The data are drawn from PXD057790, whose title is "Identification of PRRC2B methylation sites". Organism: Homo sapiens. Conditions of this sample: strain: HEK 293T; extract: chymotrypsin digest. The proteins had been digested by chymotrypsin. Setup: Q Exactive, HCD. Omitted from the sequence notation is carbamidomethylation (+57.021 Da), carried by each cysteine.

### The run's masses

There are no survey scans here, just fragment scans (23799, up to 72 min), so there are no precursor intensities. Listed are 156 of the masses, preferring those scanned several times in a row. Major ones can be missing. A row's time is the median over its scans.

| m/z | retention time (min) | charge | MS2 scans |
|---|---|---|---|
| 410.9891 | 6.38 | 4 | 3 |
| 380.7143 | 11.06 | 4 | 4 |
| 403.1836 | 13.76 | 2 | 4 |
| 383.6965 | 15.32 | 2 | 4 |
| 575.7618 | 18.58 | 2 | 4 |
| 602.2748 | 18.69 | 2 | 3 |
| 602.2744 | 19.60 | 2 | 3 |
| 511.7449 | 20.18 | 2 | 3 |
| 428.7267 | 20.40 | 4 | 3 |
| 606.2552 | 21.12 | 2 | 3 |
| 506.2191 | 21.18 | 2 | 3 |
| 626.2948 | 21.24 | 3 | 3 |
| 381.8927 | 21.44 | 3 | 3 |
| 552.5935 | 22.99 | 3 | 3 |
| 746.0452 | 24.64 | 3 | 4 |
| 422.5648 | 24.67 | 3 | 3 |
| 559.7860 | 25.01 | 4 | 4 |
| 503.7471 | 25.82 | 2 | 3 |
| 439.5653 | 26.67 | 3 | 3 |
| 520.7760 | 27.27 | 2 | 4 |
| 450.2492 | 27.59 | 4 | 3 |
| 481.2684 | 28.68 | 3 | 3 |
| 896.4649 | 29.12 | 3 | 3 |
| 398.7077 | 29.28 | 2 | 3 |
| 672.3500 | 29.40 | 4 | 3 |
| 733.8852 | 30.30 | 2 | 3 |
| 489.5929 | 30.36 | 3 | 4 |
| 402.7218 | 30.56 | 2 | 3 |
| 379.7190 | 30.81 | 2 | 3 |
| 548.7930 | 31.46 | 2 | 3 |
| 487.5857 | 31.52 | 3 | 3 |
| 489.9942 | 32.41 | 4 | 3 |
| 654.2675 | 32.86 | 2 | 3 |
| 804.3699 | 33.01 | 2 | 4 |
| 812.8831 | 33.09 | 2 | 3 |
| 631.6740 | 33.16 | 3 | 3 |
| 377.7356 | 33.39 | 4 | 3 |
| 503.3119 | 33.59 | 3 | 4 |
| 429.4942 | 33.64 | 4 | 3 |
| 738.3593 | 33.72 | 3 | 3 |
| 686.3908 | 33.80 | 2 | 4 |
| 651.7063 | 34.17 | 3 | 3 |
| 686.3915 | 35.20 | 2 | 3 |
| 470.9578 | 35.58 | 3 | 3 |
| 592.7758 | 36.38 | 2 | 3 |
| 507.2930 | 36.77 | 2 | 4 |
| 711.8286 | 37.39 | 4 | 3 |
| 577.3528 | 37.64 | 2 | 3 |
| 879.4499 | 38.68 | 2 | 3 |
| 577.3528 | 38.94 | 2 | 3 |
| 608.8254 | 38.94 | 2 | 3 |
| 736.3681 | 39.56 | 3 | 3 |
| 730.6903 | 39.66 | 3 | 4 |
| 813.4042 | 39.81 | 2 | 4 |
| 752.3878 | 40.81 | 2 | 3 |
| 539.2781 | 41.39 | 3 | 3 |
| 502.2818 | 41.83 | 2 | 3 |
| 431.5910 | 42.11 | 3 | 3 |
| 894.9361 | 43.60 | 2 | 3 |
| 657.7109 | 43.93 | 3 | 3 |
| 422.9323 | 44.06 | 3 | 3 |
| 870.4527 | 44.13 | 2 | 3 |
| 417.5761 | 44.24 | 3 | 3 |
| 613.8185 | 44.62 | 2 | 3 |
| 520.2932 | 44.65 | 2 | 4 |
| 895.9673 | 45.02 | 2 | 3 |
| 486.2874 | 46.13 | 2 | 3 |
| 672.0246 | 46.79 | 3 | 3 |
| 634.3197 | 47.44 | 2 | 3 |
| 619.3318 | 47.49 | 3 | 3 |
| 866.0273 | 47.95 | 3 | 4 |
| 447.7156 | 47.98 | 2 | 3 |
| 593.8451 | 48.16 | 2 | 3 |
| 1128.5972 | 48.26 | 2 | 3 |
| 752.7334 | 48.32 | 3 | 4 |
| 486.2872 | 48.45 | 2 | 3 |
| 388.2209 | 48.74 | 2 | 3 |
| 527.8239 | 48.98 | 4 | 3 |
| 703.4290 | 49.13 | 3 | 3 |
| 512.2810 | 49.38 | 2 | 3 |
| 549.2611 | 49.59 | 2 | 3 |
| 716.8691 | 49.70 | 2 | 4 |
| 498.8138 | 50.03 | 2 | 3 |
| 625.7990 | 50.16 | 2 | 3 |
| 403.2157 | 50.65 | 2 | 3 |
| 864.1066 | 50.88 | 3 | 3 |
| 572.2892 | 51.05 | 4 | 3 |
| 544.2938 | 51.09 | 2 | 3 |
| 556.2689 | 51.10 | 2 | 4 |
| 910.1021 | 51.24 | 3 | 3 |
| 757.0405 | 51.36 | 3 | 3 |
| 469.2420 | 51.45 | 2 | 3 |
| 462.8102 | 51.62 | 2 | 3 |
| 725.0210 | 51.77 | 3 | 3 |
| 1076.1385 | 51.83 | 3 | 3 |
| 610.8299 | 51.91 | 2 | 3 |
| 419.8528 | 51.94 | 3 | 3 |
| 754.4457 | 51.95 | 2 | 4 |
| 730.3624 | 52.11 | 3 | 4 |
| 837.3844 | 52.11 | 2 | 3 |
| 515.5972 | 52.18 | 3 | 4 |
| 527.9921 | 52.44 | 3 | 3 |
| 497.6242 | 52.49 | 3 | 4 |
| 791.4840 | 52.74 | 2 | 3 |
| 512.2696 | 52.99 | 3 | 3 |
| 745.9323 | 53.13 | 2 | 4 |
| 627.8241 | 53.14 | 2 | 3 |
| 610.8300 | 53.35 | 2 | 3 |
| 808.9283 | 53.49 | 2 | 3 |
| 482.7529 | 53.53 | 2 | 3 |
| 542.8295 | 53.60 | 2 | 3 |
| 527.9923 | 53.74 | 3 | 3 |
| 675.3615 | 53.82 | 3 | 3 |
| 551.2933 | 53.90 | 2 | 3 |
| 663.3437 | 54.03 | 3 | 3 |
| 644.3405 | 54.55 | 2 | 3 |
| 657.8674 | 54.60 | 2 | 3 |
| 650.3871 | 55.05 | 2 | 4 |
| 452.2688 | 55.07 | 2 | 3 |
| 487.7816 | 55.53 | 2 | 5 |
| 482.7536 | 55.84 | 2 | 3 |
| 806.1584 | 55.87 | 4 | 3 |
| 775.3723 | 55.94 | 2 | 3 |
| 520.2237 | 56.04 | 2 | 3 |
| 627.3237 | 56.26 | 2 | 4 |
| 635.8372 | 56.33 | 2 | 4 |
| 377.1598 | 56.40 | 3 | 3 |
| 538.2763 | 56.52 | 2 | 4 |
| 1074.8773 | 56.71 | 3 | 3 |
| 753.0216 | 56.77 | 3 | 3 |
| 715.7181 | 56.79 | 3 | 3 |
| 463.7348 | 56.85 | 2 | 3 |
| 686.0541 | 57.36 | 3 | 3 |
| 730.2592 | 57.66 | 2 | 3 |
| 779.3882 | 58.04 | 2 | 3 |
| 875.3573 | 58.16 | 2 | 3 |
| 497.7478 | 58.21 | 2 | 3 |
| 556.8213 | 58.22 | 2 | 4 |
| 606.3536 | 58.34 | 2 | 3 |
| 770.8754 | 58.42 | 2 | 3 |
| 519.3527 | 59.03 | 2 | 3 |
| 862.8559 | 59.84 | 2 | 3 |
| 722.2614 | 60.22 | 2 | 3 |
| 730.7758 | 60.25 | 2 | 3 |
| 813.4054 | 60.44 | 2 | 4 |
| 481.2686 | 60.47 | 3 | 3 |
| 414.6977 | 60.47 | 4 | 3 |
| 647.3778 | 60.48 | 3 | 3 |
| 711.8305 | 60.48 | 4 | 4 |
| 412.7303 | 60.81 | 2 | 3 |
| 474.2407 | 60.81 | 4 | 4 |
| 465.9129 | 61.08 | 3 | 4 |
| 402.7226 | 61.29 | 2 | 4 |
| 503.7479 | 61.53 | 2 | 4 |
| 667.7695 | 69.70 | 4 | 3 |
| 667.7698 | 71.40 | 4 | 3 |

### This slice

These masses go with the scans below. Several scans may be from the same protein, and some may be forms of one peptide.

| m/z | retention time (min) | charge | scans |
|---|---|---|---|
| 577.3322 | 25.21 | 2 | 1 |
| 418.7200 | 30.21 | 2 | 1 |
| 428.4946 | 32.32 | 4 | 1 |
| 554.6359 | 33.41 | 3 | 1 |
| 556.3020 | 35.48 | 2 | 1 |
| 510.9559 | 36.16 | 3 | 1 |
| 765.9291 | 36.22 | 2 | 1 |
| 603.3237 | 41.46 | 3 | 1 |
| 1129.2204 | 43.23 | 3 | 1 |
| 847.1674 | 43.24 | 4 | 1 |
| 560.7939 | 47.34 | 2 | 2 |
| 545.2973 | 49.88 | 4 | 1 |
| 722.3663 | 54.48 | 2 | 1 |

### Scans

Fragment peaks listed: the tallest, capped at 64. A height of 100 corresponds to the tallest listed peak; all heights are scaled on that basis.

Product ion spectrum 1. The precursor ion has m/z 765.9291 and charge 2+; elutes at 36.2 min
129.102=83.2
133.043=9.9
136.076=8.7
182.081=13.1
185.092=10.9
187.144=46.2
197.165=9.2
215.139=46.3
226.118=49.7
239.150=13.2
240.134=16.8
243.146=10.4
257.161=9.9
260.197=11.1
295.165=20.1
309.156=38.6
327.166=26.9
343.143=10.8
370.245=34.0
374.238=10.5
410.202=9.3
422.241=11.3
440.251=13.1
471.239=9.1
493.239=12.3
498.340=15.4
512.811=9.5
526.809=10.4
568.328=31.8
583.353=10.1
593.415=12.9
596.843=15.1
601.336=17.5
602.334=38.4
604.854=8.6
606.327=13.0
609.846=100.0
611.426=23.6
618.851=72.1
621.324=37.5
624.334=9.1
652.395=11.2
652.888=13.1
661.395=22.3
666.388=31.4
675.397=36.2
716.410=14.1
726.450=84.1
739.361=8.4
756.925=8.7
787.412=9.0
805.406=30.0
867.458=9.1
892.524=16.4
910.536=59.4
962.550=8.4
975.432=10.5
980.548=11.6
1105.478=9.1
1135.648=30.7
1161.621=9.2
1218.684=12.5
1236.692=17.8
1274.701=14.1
Peaks accounted for: 136.076 = immonium Y; 182.081 = y1+; 185.092 = PS internal; 187.144 = TI-CO internal; 215.139 = TI internal; 226.118 = PQ internal; 239.150 = b2-H2O+; 240.134 = b2-NH3+; 257.161 = b2+; 295.165 = y2+; 309.156 = PQT-H2O internal; 327.166 = PQT internal; 370.245 = b3+; 410.202 = PSPQ internal; 440.251 = PQTI internal; 498.340 = b4+; 568.328 = b10++; 593.415 = b5-H2O+; 609.846 = b11-H2O++; 611.426 = b5+; 618.851 = b11++; 621.324 = y5+; 624.334 = PSPQTI internal; 666.388 = b12-H2O++; 675.397 = b12++; 726.450 = b6+; 756.925 = parent-H2O++; 805.406 = y7+; 892.524 = b8-H2O+; 910.536 = b8+; 1135.648 = b10+; 1161.621 = y10+; 1218.684 = b11-H2O+; 1236.692 = b11+; 1274.701 = y11+
First choice: KQIKLDPSPQTIY
Estimated confidence: 99%
Source protein: Eukaryotic translation initiation factor 4 gamma 2 (EIF4G2, P78344)

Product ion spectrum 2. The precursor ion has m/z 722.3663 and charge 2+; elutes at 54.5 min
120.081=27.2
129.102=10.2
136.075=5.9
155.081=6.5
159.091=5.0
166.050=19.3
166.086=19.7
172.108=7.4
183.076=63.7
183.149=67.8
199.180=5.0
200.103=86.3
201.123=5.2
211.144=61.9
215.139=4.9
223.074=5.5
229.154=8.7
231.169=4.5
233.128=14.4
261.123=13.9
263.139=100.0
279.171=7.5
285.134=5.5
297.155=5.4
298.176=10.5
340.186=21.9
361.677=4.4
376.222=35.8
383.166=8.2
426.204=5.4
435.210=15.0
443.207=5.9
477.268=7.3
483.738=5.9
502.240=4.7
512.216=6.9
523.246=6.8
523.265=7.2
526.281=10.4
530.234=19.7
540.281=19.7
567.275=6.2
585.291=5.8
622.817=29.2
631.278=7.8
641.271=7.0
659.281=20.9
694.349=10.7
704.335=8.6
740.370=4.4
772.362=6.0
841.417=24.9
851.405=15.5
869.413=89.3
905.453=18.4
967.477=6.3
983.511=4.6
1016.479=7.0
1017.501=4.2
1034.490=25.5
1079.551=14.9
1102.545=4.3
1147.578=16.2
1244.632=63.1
Peaks accounted for: 120.081 = immonium F; 166.086 = y1+; 172.108 = a2+; 183.076 = b2-NH3+; 200.103 = b2+; 279.171 = y2+; 297.155 = b3+; 340.186 = PLE internal; 376.222 = y3+; 383.166 = SGTH internal; 585.291 = PLESGT internal; 622.817 = y11++; 905.453 = y8+; 1016.479 = y9-H2O+; 1034.490 = y9+; 1147.578 = y10+; 1244.632 = y11+
First choice: AQPLESGTHFPLF
Estimated confidence: 99%
Source protein: Eukaryotic translation initiation factor 4 gamma 2 (EIF4G2, P78344)

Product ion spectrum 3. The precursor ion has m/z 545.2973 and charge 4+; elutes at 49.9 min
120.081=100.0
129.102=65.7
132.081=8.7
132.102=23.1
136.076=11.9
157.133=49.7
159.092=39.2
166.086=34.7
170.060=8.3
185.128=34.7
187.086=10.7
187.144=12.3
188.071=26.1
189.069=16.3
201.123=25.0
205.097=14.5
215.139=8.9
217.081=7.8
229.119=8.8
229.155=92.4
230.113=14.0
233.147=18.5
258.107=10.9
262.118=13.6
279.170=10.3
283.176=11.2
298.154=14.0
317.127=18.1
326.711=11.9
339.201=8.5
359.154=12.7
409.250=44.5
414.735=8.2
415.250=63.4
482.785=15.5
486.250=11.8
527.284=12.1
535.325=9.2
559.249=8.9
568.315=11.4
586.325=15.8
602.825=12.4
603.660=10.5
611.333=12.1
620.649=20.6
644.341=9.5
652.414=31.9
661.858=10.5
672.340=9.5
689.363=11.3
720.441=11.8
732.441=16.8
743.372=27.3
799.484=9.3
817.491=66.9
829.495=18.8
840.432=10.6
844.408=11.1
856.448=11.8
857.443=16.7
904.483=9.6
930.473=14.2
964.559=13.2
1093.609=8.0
Peaks accounted for: 120.081 = immonium F; 157.133 = a2+; 159.092 = immonium W; 166.086 = y1+; 185.128 = b2+; 187.144 = IT-CO internal; 201.123 = DI-CO internal; 215.139 = IT internal; 229.119 = DI internal; 230.113 = TQ internal; 258.107 = QE internal; 279.170 = y2+; 283.176 = PGK internal; 359.154 = TQE internal; 409.250 = y8++; 482.785 = y9++; 535.325 = y5+; 559.249 = WKED internal; 602.825 = y11-NH3++; 611.333 = y11++; 661.858 = y12++; 672.340 = b11-H2O++; 720.441 = y7+; 743.372 = b6+; 817.491 = y8+; 840.432 = y15++; 856.448 = b7+; 904.483 = y16++; 964.559 = y9+; 1093.609 = y10+
First choice: LAWKEDITQEFPGKGKALF
Estimated confidence: 99%
Source protein: Eukaryotic translation initiation factor 4 gamma 2 (EIF4G2, P78344)

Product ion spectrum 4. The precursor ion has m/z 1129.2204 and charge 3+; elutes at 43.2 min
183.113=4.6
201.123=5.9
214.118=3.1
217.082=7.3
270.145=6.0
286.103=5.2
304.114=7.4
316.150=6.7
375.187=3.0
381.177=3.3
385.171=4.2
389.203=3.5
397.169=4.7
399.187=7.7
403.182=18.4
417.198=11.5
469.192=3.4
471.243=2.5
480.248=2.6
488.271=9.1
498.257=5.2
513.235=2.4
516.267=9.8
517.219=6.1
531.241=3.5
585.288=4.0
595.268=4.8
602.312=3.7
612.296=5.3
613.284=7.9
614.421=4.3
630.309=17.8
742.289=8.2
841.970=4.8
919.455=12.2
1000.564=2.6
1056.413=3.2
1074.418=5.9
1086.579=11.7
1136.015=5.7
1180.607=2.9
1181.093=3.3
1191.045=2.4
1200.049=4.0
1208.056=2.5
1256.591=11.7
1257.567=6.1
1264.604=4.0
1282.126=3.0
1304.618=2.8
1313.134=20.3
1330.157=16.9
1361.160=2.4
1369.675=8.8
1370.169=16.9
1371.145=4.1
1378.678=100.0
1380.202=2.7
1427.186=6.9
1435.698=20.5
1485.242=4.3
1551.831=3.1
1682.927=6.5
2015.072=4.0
Peaks accounted for: 183.113 = b2-H2O+; 201.123 = b2+; 214.118 = VN internal; 217.082 = SE internal; 270.145 = b3-H2O+; 286.103 = SSE-H2O internal; 304.114 = SSE internal; 316.150 = SEV internal; 389.203 = a4+; 397.169 = PPSD internal; 399.187 = b4-H2O+; 403.182 = SSEV internal; 417.198 = b4+; 488.271 = a5+; 498.257 = b5-H2O+; 516.267 = b5+; 602.312 = a6+; 612.296 = b6-H2O+; 613.284 = b6-NH3+; 614.421 = y5+; 630.309 = b6+; 841.970 = y14++; 1000.564 = y8+; 1180.607 = y21++; 1330.157 = y24++; 1369.675 = y25-H2O++; 1370.169 = y25-NH3++; 1378.678 = y25++; 1427.186 = y26-NH3++; 1435.698 = y26++; 1485.242 = y27++; 1682.927 = y14+; 2015.072 = y18+
First choice: ISSEVNPPSDETDSSSAPSKEQLEQEKQLLL
Estimated confidence: 90%
Source protein: Eukaryotic translation initiation factor 4 gamma 2 (EIF4G2, P78344)

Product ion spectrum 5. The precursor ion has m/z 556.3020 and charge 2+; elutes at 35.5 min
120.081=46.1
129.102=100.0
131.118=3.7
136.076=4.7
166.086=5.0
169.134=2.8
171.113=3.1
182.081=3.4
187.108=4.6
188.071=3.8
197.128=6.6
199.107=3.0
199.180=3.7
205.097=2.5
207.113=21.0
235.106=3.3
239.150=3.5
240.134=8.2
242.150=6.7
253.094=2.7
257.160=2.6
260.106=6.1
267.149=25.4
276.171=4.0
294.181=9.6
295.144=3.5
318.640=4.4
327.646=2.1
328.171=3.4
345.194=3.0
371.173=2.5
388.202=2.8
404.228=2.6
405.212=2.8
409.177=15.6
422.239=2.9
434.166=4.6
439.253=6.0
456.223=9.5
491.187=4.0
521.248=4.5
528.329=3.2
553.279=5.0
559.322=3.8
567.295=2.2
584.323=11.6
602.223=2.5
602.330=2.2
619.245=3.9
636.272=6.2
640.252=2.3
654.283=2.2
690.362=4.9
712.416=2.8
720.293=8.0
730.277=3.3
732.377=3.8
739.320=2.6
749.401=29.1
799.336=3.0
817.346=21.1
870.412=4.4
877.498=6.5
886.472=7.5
Peaks accounted for: 120.081 = immonium F; 166.086 = y1+; 207.113 = a2+; 235.106 = b2+; 276.171 = y2-H2O+; 294.181 = y2+; 328.171 = PVM internal; 345.194 = b3-H2O+; 388.202 = MQK internal; 404.228 = y3-H2O+; 405.212 = y3-NH3+; 422.239 = y3+; 439.253 = y7++; 553.279 = y4+; 559.322 = b5+; 584.323 = PVMQK internal; 690.362 = b6+; 732.377 = y6-NH3+; 749.401 = y6+; 877.498 = y7+
First choice: SFKPVMQKF
Estimated confidence: 99%
Source protein: Eukaryotic translation initiation factor 4 gamma 2 (EIF4G2, P78344)

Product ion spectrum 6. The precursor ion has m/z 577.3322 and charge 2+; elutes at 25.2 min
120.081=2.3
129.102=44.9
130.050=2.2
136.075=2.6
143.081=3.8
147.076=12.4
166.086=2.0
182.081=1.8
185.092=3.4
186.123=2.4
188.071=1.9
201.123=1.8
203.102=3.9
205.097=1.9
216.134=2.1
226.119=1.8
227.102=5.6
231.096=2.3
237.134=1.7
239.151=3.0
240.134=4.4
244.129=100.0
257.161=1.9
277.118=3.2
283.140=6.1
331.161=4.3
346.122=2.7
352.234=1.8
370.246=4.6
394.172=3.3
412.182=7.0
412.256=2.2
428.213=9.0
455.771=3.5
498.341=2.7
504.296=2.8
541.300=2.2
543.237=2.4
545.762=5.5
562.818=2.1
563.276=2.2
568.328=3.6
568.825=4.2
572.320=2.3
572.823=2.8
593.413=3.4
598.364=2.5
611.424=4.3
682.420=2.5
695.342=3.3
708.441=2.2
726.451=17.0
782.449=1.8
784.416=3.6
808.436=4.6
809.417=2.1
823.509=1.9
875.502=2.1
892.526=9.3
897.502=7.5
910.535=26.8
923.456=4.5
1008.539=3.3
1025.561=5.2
Against scan 1, this peptide measures about 377.19 Da lighter. Shared peaks include scan 1's b2+, b3+, b4+, b5+, b6+ and b8+. Moved by the same mass: that scan's y5+ to 244.129 (y2+ here), y7+ to 428.213 (y4+ here), y10+ to 784.416 (y7+ here), y11+ to 897.502 (y8+ here).
Peaks accounted for: 130.050 = y1-NH3+; 147.076 = y1+; 185.092 = PS internal; 226.119 = y2-H2O+; 227.102 = y2-NH3+; 239.151 = b2-H2O+; 240.134 = b2-NH3+; 244.129 = y2+; 257.161 = b2+; 331.161 = y3+; 352.234 = b3-H2O+; 370.246 = b3+; 412.256 = b7++; 428.213 = y4+; 455.771 = b8++; 498.341 = b4+; 504.296 = b9++; 543.237 = y5+; 568.328 = parent-H2O++; 568.825 = parent-H2O++ 13C; 593.413 = b5-H2O+; 611.424 = b5+; 708.441 = b6-H2O+; 726.451 = b6+; 784.416 = y7+; 823.509 = b7+; 892.526 = b8-H2O+; 897.502 = y8+; 910.535 = b8+; 1008.539 = y9-NH3+; 1025.561 = y9+
First choice: KQIKLDPSPQ
Estimated confidence: 99%
Source protein: Eukaryotic translation initiation factor 4 gamma 2 (EIF4G2, P78344)

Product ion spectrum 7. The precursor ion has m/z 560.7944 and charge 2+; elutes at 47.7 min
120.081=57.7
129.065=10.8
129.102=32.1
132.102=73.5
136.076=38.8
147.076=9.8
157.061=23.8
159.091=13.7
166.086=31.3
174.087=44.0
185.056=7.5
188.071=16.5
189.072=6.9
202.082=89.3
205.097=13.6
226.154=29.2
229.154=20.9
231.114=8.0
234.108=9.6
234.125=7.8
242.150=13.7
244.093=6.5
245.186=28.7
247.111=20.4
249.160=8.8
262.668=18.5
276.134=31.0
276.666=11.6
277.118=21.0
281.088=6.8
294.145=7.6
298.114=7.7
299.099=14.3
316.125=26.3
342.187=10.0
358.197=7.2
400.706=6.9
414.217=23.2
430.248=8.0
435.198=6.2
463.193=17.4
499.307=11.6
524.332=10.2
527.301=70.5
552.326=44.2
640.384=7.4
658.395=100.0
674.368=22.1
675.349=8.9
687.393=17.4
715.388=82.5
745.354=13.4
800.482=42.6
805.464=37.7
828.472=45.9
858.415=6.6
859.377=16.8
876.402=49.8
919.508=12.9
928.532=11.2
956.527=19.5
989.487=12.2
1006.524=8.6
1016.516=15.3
Peaks accounted for: 120.081 = immonium F; 132.102 = y1+; 174.087 = a2+; 185.056 = b2-NH3+; 202.082 = b2+; 226.154 = PK internal; 245.186 = y2+; 298.114 = b3-H2O+; 299.099 = b3-NH3+; 316.125 = b3+; 414.217 = PKGM internal; 430.248 = FPKG internal; 435.198 = a4+; 463.193 = b4+; 527.301 = PKGML internal; 658.395 = y6+; 805.464 = y7+; 859.377 = b8-NH3+; 876.402 = b8+; 919.508 = y8+; 989.487 = b9+
First choice: NSNFPKGMLL
Estimated confidence: 99%
Source protein: Eukaryotic translation initiation factor 4 gamma 2 (EIF4G2, P78344)

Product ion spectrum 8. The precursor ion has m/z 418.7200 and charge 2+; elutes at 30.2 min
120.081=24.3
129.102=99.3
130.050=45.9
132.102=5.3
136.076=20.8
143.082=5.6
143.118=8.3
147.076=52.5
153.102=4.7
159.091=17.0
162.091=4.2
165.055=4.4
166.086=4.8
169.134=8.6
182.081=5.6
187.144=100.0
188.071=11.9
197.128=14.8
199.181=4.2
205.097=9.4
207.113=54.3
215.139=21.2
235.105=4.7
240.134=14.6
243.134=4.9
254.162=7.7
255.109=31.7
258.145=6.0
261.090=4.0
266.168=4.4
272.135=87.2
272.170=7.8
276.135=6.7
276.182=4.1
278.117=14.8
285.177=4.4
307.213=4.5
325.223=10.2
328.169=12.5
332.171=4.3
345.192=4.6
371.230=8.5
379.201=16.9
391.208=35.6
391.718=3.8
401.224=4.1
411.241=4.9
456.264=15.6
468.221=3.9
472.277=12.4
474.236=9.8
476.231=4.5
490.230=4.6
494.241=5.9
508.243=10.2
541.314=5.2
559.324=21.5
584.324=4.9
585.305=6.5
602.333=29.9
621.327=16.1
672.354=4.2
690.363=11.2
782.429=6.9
Relative to scan 5, this peptide measures about 275.16 Da lighter. Shared peaks include scan 5's b2+, b5+ and b6+. Shifted by that mass: that scan's y3+ to 147.076 (y1+ here), y4+ to 278.117 (y2+ here), y6+ to 474.236 (y4+ here), y7+ to 602.333 (y5+ here).
Peaks accounted for: 120.081 = immonium F; 130.050 = y1-NH3+; 147.076 = y1+; 207.113 = a2+; 235.105 = b2+; 261.090 = y2-NH3+; 278.117 = y2+; 325.223 = KPV internal; 328.169 = PVM internal; 345.192 = b3-H2O+; 456.264 = KPVM internal; 474.236 = y4+; 541.314 = b5-H2O+; 559.324 = b5+; 585.305 = y5-NH3+; 602.333 = y5+; 672.354 = b6-H2O+; 690.363 = b6+
First choice: SFKPVMQ
Estimated confidence: 98%
Source protein: Eukaryotic translation initiation factor 4 gamma 2 (EIF4G2, P78344)

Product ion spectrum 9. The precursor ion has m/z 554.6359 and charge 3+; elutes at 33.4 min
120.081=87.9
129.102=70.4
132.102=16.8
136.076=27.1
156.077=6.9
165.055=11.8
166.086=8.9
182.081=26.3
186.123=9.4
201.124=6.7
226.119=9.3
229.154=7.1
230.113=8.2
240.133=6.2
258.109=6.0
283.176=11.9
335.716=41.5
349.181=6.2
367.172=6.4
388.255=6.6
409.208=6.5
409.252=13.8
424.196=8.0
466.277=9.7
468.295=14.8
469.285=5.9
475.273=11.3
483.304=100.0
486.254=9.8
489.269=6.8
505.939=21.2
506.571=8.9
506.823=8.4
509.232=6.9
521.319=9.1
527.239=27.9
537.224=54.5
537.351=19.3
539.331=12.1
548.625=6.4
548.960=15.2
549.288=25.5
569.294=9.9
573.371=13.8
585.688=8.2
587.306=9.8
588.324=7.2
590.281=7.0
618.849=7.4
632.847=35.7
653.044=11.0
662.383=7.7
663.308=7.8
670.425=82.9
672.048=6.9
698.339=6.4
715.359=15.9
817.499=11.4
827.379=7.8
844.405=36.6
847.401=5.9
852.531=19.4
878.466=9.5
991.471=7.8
Peaks accounted for: 120.081 = immonium F; 132.102 = y1+; 240.133 = b2-H2O+; 283.176 = PGK internal; 335.716 = y7++; 349.181 = b6-H2O++; 388.255 = y4+; 409.252 = y8++; 468.295 = PGKGK internal; 486.254 = b4+; 539.331 = PGKGKA internal; 548.625 = parent-NH3+++; 548.960 = parent-NH3+++ 13C; 569.294 = b5-H2O+; 573.371 = y6+; 587.306 = b5+; 588.324 = y11++; 670.425 = y7+; 698.339 = b6-NH3+; 715.359 = b6+; 817.499 = y8+; 827.379 = b7-NH3+; 844.405 = b7+; 991.471 = b8+
First choice: KEDITQEFPGKGKAL picked at isotope +1
Estimated confidence: 99%
Source protein: Eukaryotic translation initiation factor 4 gamma 2 (EIF4G2, P78344)

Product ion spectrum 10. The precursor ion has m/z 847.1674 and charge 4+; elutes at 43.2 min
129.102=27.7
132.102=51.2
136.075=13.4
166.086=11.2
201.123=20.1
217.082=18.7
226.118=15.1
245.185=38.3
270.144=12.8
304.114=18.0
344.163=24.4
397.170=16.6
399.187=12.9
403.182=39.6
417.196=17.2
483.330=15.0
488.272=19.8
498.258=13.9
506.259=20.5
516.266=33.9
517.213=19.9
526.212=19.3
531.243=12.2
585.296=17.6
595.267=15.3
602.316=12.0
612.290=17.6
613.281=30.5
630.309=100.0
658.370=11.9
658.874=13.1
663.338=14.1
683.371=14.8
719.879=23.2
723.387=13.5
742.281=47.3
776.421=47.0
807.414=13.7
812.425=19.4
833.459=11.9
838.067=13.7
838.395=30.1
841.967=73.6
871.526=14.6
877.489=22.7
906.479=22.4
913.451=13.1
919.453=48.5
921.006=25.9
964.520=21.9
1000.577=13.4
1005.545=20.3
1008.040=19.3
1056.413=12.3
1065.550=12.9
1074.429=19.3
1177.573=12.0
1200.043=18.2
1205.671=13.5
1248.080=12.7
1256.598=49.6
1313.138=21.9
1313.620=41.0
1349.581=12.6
Same neutral mass as scan 4, in a different charge state and at about the same time. The peaks in common include that scan's b2+, b4+, b5+, b6+ and y14++.
Peaks accounted for: 132.102 = y1+; 201.123 = b2+; 217.082 = SE internal; 245.185 = y2+; 270.144 = b3-H2O+; 304.114 = SSE internal; 397.170 = PPSD internal; 399.187 = b4-H2O+; 403.182 = SSEV internal; 417.196 = b4+; 483.330 = KQLL internal; 488.272 = a5+; 498.258 = b5-H2O+; 516.266 = b5+; 526.212 = PPSDE internal; 602.316 = a6+; 613.281 = b6-NH3+; 630.309 = b6+; 683.371 = PSKEQL internal; 833.459 = y14-NH3++; 841.967 = y14++; 871.526 = y7+; 877.489 = y15++; 919.453 = y25+++; 921.006 = y16++; 964.520 = y17++; 1008.040 = y18++; 1065.550 = y19++
First choice: ISSEVNPPSDETDSSSAPSKEQLEQEKQLLL
Estimated confidence: 90%
Source protein: Eukaryotic translation initiation factor 4 gamma 2 (EIF4G2, P78344)

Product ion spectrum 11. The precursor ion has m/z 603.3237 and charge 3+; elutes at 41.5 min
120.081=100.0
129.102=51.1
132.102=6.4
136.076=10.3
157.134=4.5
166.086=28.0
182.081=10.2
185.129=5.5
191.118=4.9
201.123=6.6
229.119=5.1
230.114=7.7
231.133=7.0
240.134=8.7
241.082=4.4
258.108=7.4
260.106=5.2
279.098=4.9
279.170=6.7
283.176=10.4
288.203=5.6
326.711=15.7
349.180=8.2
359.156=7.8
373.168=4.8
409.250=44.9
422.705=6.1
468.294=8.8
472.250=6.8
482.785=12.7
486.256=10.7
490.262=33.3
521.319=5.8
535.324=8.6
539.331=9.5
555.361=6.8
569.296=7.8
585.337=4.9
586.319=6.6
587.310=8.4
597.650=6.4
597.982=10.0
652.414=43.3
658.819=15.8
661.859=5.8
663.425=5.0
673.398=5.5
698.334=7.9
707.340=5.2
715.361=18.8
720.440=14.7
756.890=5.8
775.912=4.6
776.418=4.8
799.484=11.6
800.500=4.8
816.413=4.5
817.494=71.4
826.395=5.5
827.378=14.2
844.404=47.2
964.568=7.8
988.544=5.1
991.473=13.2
Compared with scan 3, the neutral mass is about 370.21 Da lighter. Recurring here: that scan's y2+, y5+, y7+, y8+, y8++, y9+, y9++ and y12++. Moved by the same mass: scan 3's b6+ to 373.168 (b3+ here).
Peaks accounted for: 120.081 = immonium F; 157.134 = AL-CO internal; 166.086 = y1+; 185.129 = AL internal; 201.123 = DI-CO internal; 229.119 = DI internal; 230.114 = TQ internal; 240.134 = b2-H2O+; 258.108 = QE internal; 279.170 = y2+; 283.176 = PGK internal; 349.180 = b6-H2O++; 359.156 = TQE internal; 373.168 = b3+; 409.250 = y8++; 422.705 = b7++; 468.294 = PGKGK internal; 482.785 = y9++; 486.256 = b4+; 535.324 = y5+; 539.331 = PGKGKA internal; 569.296 = b5-H2O+; 597.650 = parent-NH3+++; 597.982 = parent-NH3+++ 13C; 661.859 = y12++; 663.425 = y6+; 698.334 = b6-NH3+; 715.361 = b6+; 720.440 = y7+; 756.890 = b14-NH3++; 775.912 = y14++; 776.418 = y14++ 13C; 816.413 = a7+; 817.494 = y8+; 826.395 = b7-H2O+; 827.378 = b7-NH3+; 844.404 = b7+; 964.568 = y9+; 991.473 = b8+
First choice: KEDITQEFPGKGKALF
Estimated confidence: 99%
Source protein: Eukaryotic translation initiation factor 4 gamma 2 (EIF4G2, P78344)

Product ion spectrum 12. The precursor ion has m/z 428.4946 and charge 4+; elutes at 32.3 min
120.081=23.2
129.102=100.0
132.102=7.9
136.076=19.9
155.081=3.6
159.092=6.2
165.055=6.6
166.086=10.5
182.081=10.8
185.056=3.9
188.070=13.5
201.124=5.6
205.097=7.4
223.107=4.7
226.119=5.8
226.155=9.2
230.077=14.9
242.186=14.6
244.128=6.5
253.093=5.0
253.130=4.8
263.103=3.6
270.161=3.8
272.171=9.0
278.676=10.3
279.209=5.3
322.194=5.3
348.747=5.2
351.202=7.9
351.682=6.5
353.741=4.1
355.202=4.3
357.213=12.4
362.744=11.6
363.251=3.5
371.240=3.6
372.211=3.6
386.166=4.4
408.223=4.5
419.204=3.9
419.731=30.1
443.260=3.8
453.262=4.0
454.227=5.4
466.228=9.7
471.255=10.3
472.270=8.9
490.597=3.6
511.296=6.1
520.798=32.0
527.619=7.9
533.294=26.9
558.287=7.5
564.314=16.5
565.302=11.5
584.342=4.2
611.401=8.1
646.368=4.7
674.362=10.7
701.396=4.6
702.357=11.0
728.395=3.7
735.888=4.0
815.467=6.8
Peaks accounted for: 120.081 = immonium F; 166.086 = y1+; 205.097 = y2-H2O+; 223.107 = y2+; 242.186 = b2+; 351.202 = y3+; 351.682 = y6++; 357.213 = b3+; 408.223 = y7++; 443.260 = a4+; 454.227 = b4-NH3+; 466.228 = y4+; 471.255 = b4+; 472.270 = y8++; 490.597 = y13+++; 520.798 = y9++; 533.294 = y14+++; 564.314 = y10++; 565.302 = y5+; 584.342 = b5+; 702.357 = y6+
First choice: IKDNISPKLHVDKGF
Estimated confidence: 99%
Source protein: Eukaryotic translation initiation factor 4 gamma 2 (EIF4G2, P78344)

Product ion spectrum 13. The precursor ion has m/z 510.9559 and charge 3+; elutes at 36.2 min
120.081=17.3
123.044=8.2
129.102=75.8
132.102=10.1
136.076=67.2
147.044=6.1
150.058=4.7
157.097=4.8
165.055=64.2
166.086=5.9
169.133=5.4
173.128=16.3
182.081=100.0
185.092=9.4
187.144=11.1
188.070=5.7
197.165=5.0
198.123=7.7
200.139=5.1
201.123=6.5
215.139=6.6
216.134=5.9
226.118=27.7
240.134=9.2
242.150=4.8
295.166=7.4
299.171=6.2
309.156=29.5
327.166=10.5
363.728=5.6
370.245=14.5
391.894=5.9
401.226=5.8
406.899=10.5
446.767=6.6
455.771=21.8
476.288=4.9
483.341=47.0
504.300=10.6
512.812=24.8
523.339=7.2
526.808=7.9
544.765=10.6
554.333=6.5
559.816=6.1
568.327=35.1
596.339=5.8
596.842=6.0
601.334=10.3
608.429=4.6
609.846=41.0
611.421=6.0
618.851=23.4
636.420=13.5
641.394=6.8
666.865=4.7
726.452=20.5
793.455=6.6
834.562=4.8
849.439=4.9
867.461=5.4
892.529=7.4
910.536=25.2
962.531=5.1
The same neutral mass as scan 1, at another charge and at about the same time. Recurring here: that scan's b3+, b5+, b6+, b8+, b10++, b11++, y1+ and y2+.
Peaks accounted for: 120.081 = b2-H2O++; 136.076 = immonium Y; 157.097 = PS-CO internal; 182.081 = y1+; 185.092 = PS internal; 187.144 = TI-CO internal; 198.123 = PQ-CO internal; 215.139 = TI internal; 226.118 = PQ internal; 240.134 = b2-NH3+; 242.150 = QI internal; 295.166 = y2+; 309.156 = PQT-H2O internal; 327.166 = PQT internal; 363.728 = b6++; 370.245 = b3+; 446.767 = b8-H2O++; 455.771 = b8++; 504.300 = b9++; 559.816 = b10-NH3++; 568.327 = b10++; 609.846 = b11-H2O++; 611.421 = b5+; 618.851 = b11++; 726.452 = b6+; 892.529 = b8-H2O+; 910.536 = b8+
First choice: KQIKLDPSPQTIY
Estimated confidence: 99%
Source protein: Eukaryotic translation initiation factor 4 gamma 2 (EIF4G2, P78344)

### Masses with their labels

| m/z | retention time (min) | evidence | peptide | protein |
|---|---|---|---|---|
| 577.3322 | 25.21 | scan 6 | KQIKLDPSPQ | EIF4G2 |
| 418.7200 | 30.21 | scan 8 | SFKPVMQ | EIF4G2 |
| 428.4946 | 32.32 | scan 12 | IKDNISPKLHVDKGF | EIF4G2 |
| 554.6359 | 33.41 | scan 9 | KEDITQEFPGKGKAL picked at isotope +1 | EIF4G2 |
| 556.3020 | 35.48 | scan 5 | SFKPVMQKF | EIF4G2 |
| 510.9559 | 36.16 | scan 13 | KQIKLDPSPQTIY | EIF4G2 |
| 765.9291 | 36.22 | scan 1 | KQIKLDPSPQTIY | EIF4G2 |
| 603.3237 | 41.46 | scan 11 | KEDITQEFPGKGKALF | EIF4G2 |
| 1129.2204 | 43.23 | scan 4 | ISSEVNPPSDETDSSSAPSKEQLEQEKQLLL | EIF4G2 |
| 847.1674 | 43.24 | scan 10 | ISSEVNPPSDETDSSSAPSKEQLEQEKQLLL | EIF4G2 |
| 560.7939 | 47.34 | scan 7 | NSNFPKGMLL | EIF4G2 |
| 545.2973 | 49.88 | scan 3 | LAWKEDITQEFPGKGKALF | EIF4G2 |
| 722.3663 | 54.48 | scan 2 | AQPLESGTHFPLF | EIF4G2 |

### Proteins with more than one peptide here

- Scans 1, 2, 3, 4, 5, 6, 7, 8, 9, 10, 11, 12 and 13: 11 peptides of Eukaryotic translation initiation factor 4 gamma 2 (EIF4G2, P78344). These scans cover residues 662-674, 739-751, 754-768, 780-819, 840-849 and 867-885 of its 907 residues.